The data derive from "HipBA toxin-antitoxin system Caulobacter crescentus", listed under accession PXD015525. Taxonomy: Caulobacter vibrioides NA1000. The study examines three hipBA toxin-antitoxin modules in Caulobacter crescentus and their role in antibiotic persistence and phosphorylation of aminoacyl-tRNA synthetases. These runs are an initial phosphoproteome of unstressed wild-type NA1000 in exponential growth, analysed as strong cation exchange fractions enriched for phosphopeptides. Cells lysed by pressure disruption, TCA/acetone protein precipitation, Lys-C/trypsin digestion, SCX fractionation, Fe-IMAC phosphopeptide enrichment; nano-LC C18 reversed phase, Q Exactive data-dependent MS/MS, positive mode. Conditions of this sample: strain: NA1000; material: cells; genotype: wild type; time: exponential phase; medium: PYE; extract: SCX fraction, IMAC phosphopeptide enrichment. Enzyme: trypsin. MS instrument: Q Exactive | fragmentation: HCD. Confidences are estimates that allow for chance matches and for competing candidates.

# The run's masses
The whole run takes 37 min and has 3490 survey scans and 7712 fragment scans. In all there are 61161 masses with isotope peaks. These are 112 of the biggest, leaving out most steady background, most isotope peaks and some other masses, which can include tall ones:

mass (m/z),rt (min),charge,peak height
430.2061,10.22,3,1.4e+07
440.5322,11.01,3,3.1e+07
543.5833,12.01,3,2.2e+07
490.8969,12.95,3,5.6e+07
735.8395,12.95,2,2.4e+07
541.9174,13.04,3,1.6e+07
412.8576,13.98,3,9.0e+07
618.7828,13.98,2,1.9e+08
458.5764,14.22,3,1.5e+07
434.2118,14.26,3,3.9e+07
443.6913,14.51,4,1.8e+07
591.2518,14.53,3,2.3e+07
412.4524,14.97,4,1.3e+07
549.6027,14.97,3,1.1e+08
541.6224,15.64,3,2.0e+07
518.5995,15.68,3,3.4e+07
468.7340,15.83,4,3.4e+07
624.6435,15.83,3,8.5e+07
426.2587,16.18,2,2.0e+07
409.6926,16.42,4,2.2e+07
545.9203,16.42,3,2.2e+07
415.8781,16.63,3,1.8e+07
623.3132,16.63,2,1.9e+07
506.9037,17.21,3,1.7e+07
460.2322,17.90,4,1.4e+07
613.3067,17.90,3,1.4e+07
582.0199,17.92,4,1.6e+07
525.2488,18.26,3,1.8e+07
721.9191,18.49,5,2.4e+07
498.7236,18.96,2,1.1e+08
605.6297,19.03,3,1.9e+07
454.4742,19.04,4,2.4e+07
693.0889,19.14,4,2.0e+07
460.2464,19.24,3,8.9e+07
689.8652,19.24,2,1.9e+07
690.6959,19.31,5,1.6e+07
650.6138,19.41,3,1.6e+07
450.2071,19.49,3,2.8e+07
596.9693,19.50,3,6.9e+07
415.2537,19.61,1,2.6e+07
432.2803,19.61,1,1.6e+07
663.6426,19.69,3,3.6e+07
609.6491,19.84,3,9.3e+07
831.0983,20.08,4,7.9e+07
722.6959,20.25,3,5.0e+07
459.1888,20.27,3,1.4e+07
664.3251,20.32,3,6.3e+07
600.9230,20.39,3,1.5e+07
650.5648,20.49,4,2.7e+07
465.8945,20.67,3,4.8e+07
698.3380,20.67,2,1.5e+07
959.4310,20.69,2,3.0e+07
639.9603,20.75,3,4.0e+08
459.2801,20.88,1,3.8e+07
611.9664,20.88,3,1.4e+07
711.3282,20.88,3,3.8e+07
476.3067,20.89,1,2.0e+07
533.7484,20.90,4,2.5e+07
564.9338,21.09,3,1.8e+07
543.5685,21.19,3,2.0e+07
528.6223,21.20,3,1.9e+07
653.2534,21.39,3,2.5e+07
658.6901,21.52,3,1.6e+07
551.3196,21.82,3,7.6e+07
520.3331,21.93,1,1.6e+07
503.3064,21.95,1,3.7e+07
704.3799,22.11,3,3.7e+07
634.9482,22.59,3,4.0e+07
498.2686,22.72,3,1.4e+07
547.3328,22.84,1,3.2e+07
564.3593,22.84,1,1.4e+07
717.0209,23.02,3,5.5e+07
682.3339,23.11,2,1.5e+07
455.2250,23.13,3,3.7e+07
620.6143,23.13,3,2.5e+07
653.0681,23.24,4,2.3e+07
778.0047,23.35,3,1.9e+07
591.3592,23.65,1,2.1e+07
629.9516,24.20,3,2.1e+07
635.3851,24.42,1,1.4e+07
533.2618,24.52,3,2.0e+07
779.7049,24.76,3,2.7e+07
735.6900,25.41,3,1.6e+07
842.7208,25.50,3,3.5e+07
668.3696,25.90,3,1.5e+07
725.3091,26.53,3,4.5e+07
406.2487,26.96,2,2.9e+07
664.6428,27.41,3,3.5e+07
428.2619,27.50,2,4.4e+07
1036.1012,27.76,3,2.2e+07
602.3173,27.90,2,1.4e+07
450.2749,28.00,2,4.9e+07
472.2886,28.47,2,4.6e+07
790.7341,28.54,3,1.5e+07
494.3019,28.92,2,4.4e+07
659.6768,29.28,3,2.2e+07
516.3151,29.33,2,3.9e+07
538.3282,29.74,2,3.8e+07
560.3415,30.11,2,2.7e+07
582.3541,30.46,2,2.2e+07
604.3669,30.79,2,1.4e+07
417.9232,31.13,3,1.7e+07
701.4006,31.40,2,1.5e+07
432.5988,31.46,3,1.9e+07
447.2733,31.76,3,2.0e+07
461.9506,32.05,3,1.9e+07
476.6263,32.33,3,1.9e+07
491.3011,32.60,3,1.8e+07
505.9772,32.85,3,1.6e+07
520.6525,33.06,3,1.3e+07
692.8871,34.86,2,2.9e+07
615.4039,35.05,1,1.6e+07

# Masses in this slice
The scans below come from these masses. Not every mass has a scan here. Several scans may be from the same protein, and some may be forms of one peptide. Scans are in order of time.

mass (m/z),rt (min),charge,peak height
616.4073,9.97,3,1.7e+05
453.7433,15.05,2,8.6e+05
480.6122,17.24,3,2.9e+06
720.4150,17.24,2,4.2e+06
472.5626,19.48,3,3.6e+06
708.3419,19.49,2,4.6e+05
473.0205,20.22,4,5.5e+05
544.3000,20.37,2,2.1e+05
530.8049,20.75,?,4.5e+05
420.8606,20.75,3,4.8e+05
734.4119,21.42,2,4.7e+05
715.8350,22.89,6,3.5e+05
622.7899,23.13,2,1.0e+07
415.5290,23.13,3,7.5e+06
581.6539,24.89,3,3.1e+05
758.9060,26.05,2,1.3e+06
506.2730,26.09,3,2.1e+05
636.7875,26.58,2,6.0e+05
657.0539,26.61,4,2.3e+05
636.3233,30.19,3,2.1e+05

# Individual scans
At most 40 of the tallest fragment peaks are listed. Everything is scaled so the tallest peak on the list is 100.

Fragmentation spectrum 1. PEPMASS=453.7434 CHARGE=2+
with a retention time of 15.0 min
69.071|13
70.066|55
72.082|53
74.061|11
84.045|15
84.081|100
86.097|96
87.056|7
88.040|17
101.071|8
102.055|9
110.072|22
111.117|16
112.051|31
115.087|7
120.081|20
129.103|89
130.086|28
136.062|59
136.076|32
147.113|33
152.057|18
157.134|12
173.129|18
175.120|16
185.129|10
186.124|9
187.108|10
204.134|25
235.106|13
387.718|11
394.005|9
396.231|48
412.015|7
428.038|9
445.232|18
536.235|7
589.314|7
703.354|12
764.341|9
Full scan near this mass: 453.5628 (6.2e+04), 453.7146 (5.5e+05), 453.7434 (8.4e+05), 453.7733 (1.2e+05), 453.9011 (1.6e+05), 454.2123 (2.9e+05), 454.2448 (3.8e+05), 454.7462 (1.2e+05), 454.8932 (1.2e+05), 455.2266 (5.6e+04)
Ions assigned: imm. K-NH3 (84.081), imm. L/I (86.097), imm. N (87.056), a1 (88.040), imm. F (120.081), y1-H2O (129.103), y1-NH3 (130.086), y1 (147.113), y2-H2O (186.124), y2-NH3 (187.108), y2 (204.134), a2 (235.106), y7-NH3++ (387.718), y7++ (396.231), parent-NH3++ (445.232), b5 (589.314), b6 (703.354)
Assignment: DFRGLNGK
Conf.: 99%

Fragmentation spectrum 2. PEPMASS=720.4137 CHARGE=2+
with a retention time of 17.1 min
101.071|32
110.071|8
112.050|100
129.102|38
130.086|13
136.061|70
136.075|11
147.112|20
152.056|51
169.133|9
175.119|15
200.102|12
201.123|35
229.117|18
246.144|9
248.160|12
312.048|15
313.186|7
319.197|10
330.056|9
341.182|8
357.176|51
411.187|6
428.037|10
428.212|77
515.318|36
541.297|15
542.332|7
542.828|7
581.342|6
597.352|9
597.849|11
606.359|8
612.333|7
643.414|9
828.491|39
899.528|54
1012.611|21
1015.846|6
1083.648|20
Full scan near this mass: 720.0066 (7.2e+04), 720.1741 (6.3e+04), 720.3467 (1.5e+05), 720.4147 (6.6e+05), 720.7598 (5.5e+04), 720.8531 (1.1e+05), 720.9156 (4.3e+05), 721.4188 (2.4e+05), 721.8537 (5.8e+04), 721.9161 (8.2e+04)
Ions assigned: imm. Q (101.071), y1-H2O (129.102), y1-NH3 (130.086), y1 (147.112), internal-QA (200.102), a2 (201.123), b2 (229.117), y2 (248.160), internal-LQA (313.186), y3 (319.197), b3 (357.176), b4-NH3 (411.187), b4 (428.212), y5 (515.318), b5 (541.297), y11++ (542.332), y12-H2O++ (597.352), y12-NH3++ (597.849), y12++ (606.359), b6 (612.333), y6 (643.414), y8 (828.491), y9 (899.528), y10 (1012.611), y11 (1083.648)
Assignment: DLQAIAGQKPVATK
Conf.: 99%

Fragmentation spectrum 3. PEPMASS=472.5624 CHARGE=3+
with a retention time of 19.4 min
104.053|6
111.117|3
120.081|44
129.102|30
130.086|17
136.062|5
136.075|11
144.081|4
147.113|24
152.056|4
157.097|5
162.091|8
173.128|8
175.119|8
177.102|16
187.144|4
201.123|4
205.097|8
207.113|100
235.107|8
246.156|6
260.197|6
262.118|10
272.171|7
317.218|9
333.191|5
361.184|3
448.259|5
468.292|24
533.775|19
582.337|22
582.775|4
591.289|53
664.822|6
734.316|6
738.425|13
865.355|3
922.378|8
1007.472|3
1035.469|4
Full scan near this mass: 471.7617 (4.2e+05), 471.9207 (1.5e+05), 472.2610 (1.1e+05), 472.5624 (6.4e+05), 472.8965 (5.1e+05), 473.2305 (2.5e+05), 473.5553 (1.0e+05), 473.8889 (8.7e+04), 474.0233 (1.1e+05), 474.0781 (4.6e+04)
Ions assigned: imm. M (104.053), imm. F (120.081), y1-H2O (129.102), y1-NH3 (130.086), imm. Y (136.075), y1 (147.113), a2 (207.113), b2 (235.107), y2 (260.197), y3 (317.218), y4 (448.259), y10++ (533.775), y11-NH3++ (582.775), y11++ (591.289), y12++ (664.822), b7 (734.316)
Assignment: SFDGRGNYAMGLK
Conf.: 99%

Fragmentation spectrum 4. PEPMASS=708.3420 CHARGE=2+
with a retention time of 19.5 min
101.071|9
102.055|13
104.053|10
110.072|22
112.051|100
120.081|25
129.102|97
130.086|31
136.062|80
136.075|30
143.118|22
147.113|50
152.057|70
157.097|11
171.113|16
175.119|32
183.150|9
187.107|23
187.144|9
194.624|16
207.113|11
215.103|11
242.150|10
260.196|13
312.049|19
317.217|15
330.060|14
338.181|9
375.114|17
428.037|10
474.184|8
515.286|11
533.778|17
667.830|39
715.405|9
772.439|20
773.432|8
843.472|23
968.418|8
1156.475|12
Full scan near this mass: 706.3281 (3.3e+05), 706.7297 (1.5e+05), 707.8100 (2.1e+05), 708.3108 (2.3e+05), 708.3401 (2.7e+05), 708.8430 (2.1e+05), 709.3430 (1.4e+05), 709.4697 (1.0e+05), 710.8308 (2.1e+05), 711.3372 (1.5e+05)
The same neutral mass as scan 3, in a different charge state and at about the same time. Shared peaks include scan 3's y1, y2, y3 and y10++.
Ions assigned: imm. M (104.053), imm. F (120.081), y1-H2O (129.102), y1-NH3 (130.086), imm. Y (136.075), y1 (147.113), a2 (207.113), y2 (260.196), y3 (317.217), y10++ (533.778), b9 (968.418), b11 (1156.475)
Assignment: SFDGRGNYAMGLK
Conf.: 90%

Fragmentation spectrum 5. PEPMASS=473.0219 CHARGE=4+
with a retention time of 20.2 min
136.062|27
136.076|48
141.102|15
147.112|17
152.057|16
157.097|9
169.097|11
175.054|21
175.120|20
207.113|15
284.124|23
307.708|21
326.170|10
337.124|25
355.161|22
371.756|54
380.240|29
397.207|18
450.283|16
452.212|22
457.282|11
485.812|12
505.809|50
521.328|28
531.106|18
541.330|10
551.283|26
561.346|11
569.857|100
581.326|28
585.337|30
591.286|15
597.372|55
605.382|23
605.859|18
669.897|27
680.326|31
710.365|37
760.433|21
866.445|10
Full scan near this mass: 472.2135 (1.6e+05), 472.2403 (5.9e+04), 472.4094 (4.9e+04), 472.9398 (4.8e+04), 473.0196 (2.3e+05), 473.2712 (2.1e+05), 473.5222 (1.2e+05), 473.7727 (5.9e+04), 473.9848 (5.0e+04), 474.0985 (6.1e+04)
Ions assigned: a2 (141.102), y1 (147.112), b2 (169.097), internal-PAD (284.124), internal-PVE (326.170), b4 (355.161), y6++ (371.756), y10+++ (380.240), internal-PVEA (397.207), b5 (452.212), y8++ (485.812), y9++ (521.328), b6 (551.283), y10-NH3++ (561.346), y10++ (569.857), y12++ (669.897), b7 (680.326)
Assignment: APADPVEAPAIDARLVRK
Conf.: 98%

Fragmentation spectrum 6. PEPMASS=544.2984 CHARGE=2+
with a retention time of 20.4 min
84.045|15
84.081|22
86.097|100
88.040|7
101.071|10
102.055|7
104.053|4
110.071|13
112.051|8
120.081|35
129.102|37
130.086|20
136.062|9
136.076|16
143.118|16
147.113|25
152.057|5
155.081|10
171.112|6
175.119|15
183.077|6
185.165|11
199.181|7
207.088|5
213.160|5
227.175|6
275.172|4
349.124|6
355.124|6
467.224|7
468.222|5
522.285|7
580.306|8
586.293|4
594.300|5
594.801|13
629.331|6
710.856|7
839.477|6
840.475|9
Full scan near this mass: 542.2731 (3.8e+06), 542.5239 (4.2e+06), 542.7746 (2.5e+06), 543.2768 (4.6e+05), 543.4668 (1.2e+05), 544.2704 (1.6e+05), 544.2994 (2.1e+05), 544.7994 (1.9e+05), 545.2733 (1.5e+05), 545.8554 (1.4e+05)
Ions assigned: imm. E-H2O (84.045), imm. K-NH3 (84.081), imm. L/I (86.097), imm. E (102.055), imm. M (104.053), y1-H2O (129.102), y1-NH3 (130.086), y1 (147.113), y3 (275.172), b4-NH3 (467.224)
Assignment: [Formyl]-LREGMVVGAK
Conf.: 35%

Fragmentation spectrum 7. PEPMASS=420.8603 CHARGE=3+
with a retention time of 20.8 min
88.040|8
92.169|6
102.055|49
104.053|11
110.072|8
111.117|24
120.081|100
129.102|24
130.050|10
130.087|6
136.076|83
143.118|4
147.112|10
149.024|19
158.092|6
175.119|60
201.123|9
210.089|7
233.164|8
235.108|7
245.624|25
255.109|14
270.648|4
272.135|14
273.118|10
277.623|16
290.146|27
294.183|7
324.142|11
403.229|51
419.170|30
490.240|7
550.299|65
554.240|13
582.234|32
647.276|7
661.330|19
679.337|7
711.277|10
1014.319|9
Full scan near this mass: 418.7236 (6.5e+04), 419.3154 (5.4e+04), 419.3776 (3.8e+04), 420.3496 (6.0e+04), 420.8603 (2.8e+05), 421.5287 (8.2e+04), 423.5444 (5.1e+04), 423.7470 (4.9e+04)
Ions assigned: a1 (88.040), imm. E (102.055), imm. M (104.053), imm. F (120.081), imm. Y (136.076), y1-NH3 (158.092), y1 (175.119), b3++ (210.089), b2-NH3 (255.109), b2 (272.135), y2-NH3 (273.118), y2 (290.146), y3 (403.229), b3 (419.170), y4 (550.299), a4 (554.240), b4 (582.234), b5-CH4SO (647.276), y5-H2O (661.330), y5 (679.337), b5 (711.277)
Assignment: DRM[Oxidation]YEFLDR
Conf.: 99%

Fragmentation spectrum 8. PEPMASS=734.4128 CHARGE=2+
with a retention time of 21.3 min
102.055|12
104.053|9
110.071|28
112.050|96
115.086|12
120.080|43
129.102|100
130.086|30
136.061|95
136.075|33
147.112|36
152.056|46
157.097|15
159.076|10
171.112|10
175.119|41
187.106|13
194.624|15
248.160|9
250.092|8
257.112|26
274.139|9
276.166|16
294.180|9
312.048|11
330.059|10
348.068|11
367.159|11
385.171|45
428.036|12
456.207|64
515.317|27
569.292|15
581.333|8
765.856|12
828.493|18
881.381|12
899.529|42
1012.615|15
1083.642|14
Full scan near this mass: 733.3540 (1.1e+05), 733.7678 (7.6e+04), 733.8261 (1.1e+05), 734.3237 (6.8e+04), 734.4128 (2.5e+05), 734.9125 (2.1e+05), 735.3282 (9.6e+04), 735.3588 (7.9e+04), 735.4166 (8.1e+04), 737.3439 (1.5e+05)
Against scan 2, the neutral mass is about 28.00 Da heavier. The peaks in common include that scan's y1, y2, y5, y8, y9, y10 and y11. Moved by the same mass: scan 2's b2 to 257.112, b3 to 385.171, b4 to 456.207, b5 to 569.292.
Ions assigned: y1-H2O (129.102), y1-NH3 (130.086), y1 (147.112), y2 (248.160), b2 (257.112), b3-H2O (367.159), b3 (385.171), b4 (456.207), y5 (515.317), b5 (569.292), y8 (828.493), y9 (899.529), y10 (1012.615), y11 (1083.642)
Assignment: [Formyl]-DLQAIAGQKPVATK
Conf.: 85%

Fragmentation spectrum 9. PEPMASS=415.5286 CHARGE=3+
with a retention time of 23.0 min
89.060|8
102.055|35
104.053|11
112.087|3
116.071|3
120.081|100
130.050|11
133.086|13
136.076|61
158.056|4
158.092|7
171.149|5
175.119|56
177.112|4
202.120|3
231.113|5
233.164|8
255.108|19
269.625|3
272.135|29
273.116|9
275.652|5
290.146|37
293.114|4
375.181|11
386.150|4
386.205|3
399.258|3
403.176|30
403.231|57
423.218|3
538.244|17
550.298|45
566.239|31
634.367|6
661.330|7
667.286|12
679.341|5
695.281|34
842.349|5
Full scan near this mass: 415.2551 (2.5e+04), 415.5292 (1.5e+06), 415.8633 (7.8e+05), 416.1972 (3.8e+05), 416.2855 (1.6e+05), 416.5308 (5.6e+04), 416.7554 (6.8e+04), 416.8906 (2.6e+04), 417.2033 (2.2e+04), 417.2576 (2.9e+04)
Compared with scan 7, this peptide measures about 16.00 Da lighter. Shared peaks include that scan's b2, y1, y2, y3, y4 and y5. Moved by the same mass: that scan's b3 to 403.176, b4 to 566.239, b5 to 695.281.
Ions assigned: imm. E (102.055), imm. M (104.053), imm. R-NH3 (112.087), imm. F (120.081), imm. Y (136.076), y1-NH3 (158.092), y1 (175.119), y3++ (202.120), b2-NH3 (255.108), b2 (272.135), y2-NH3 (273.116), y4++ (275.652), y2 (290.146), internal-YE (293.114), a3 (375.181), b3-NH3 (386.150), y3-NH3 (386.205), b3 (403.176), y3 (403.231), a4 (538.244), y4 (550.298), b4 (566.239), y5-H2O (661.330), a5 (667.286), y5 (679.341), b5 (695.281), b6 (842.349)
Assignment: DRMYEFLDR
Conf.: 99%

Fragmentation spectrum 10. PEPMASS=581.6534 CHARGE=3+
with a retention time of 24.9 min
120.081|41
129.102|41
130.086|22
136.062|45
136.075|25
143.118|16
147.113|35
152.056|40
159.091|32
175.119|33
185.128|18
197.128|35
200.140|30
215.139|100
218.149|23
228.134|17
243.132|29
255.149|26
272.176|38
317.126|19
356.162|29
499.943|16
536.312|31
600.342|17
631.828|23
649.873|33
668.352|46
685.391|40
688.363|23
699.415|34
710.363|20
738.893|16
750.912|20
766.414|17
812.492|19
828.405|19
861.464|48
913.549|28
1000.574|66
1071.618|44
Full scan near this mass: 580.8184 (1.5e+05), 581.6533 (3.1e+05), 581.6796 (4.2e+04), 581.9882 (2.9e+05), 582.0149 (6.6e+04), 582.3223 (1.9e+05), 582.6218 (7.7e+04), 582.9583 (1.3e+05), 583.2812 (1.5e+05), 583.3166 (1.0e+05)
Ions assigned: y1-H2O (129.102), y1-NH3 (130.086), y1 (147.113), internal-LA (185.128), y2-H2O (200.140), a2 (215.139), y2 (218.149), internal-NL (228.134), b2 (243.132), internal-MAN (317.126), b3-H2O (356.162), y10++ (536.312), y5 (600.342), y12++ (649.873), y13++ (685.391), y6 (699.415), y14++ (750.912), y7 (812.492), y8 (913.549), y9 (1000.574), y10 (1071.618)
Assignment: EIMANLASTIVRPEAK
Conf.: 99%

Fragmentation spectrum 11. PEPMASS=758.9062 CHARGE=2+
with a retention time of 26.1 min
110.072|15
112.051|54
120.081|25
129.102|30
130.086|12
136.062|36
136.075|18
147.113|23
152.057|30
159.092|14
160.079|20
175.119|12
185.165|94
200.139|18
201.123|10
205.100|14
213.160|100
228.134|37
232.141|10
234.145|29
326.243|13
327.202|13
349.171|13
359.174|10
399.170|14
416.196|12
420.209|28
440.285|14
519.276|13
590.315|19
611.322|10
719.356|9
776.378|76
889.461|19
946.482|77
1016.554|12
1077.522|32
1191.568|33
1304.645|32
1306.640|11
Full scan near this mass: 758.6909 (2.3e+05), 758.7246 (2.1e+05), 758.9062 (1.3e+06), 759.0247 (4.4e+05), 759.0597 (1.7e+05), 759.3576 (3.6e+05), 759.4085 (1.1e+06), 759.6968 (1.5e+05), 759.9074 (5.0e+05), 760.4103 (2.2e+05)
Ions assigned: y1-H2O (129.102), y1-NH3 (130.086), y1 (147.113), a2 (185.165), internal-LN-CO (200.139), b2 (213.160), internal-LN (228.134), y2 (234.145), b3 (326.243), internal-VLN (327.202), y3 (349.171), internal-LNM (359.174), internal-LNMG (416.196), y4 (420.209), b4 (440.285), y5 (519.276), y6 (590.315), b6-NH3 (611.322), y7 (719.356), y8 (776.378), y9 (889.461), y10 (946.482), y11 (1077.522), y12 (1191.568), y13 (1304.645)
Assignment: IVLNMGIGEAVADSK
Conf.: 99%

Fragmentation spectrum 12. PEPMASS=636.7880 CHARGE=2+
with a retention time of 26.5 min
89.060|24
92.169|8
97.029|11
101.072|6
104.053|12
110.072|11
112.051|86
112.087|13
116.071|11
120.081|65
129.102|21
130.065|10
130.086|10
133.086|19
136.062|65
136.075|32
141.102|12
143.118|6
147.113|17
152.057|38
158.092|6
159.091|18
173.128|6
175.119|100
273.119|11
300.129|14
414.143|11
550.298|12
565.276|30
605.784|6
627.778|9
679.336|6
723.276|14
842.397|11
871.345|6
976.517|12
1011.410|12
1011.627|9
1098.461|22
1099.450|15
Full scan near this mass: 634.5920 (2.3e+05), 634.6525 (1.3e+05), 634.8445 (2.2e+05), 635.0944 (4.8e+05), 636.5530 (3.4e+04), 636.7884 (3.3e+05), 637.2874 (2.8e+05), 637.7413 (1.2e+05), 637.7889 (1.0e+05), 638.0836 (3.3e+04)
Relative to scan 9, this peptide measures about 28.00 Da heavier. The peaks in common include that scan's y1, y4 and y5. Moved by the same mass: that scan's b2 to 300.129, b5 to 723.276.
Ions assigned: imm. M (104.053), imm. R-NH3 (112.087), imm. F (120.081), imm. Y (136.075), y1-NH3 (158.092), y1 (175.119), y2-NH3 (273.119), b2 (300.129), b3-NH3 (414.143), y4 (550.298), y8++ (565.276), parent-H2O++ (627.778), y5 (679.336), b5 (723.276), y6 (842.397), b8 (1098.461)
Assignment: [Formyl]-DRMYEFLDR
Conf.: 80%

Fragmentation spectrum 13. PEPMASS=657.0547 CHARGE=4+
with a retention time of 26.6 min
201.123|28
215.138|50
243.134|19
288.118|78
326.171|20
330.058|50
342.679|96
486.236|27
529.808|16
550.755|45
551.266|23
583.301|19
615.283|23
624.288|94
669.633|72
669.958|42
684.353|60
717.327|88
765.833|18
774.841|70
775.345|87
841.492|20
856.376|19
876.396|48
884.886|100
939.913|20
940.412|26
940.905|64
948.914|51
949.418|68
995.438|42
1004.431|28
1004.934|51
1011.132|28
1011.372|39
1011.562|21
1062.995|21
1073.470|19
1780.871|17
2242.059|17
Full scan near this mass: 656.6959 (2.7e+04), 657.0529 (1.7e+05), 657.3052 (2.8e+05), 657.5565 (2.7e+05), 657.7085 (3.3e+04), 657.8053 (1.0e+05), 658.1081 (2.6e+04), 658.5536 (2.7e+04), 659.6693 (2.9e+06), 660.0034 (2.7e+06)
Ions assigned: internal-TV (201.123), internal-LT (215.138), internal-EL (243.134), b3 (288.118), y5++ (342.679), y8++ (486.236), y9++ (550.755), b6-H2O (583.301), y10-H2O++ (615.283), y10++ (624.288), y5 (684.353), y11++ (717.327), y12-H2O++ (765.833), y12++ (774.841), y12++ iso1 (775.345), y13++ (856.376), y14++ (884.886), y15-H2O++ (939.913), y15-H2O++ iso1 (940.412), y15++ (948.914), y15++ iso1 (949.418), y16-NH3++ (1004.431), y16-NH3++ iso1 (1004.934)
Assignment: SAELTVQQGYDWFETADHRTDR
Conf.: 90%

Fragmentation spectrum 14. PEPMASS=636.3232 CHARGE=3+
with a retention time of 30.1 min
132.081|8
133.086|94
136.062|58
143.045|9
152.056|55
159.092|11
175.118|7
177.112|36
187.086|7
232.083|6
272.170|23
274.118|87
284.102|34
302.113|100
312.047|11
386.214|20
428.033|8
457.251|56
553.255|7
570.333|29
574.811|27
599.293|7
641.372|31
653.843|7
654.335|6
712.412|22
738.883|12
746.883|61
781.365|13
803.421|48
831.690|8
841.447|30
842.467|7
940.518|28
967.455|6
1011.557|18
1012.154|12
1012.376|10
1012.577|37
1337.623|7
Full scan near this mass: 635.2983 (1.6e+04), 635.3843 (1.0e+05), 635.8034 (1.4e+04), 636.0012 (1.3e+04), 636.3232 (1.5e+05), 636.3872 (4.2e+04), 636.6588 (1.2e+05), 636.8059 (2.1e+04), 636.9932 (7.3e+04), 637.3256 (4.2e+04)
Ions assigned: imm. W (159.092), y1 (175.118), y2 (272.170), a2 (274.118), b2-H2O (284.102), b2 (302.113), y3 (386.214), y4 (457.251), y5 (570.333), y11++ (574.811), y6 (641.372), y13++ (653.843), y7 (712.412), y14++ (746.883), y15++ (803.421), y8 (841.447), y9 (940.518), y10 (1011.557), b12 (1337.623)
Assignment: DWIWGTHAVEAALANPR
Conf.: 99%

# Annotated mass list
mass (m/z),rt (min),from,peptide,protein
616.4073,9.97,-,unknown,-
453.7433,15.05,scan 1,DFRGLNGK,rplE
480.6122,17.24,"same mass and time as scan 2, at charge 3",DLQAIAGQKPVATK,rplE
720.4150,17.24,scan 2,DLQAIAGQKPVATK,rplE
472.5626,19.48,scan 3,SFDGRGNYAMGLK,rplE
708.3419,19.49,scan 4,SFDGRGNYAMGLK,rplE
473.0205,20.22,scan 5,APADPVEAPAIDARLVRK,Biotin carboxyl carrier protein of acetyl-CoA carboxylase (A0A0H3C9I8)
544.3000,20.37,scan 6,[Formyl]-LREGMVVGAK (only a guess),"rplE, if the peptide is right"
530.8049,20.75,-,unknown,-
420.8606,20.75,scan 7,DRM[Oxidation]YEFLDR,rplE
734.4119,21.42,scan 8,[Formyl]-DLQAIAGQKPVATK,rplE
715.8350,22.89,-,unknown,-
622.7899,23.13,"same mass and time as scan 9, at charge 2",DRMYEFLDR,rplE
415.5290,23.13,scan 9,DRMYEFLDR,rplE
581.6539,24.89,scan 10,EIMANLASTIVRPEAK,DUF4136 domain-containing protein (A0A0H3C597)
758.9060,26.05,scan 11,IVLNMGIGEAVADSK,rplE
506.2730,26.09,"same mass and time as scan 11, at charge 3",IVLNMGIGEAVADSK,rplE
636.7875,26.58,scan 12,[Formyl]-DRMYEFLDR (uncertain),"rplE, if the peptide is right"
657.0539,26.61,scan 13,SAELTVQQGYDWFETADHRTDR,DUF4136 domain-containing protein (A0A0H3C597)
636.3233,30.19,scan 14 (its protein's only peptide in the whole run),DWIWGTHAVEAALANPR,23S rRNA Gm2251 methyltransferase (A0A0H3C674) (rests on one peptide)

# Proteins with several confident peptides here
- Scans 1, 2, 3, 4, 7, 8, 9 and 11: 5 peptides of Large ribosomal subunit protein uL5 (rplE, B8H4E6). These scans cover residues 40-54, 62-75, 100-108 and 119-139 of its 185 residues. Scans 6 and 12 may belong here too.
- Scans 10 and 13: 2 peptides of DUF4136 domain-containing protein (CCNA_00124, A0A0H3C597). These scans cover residues 73-94 and 180-195 of its 195 residues.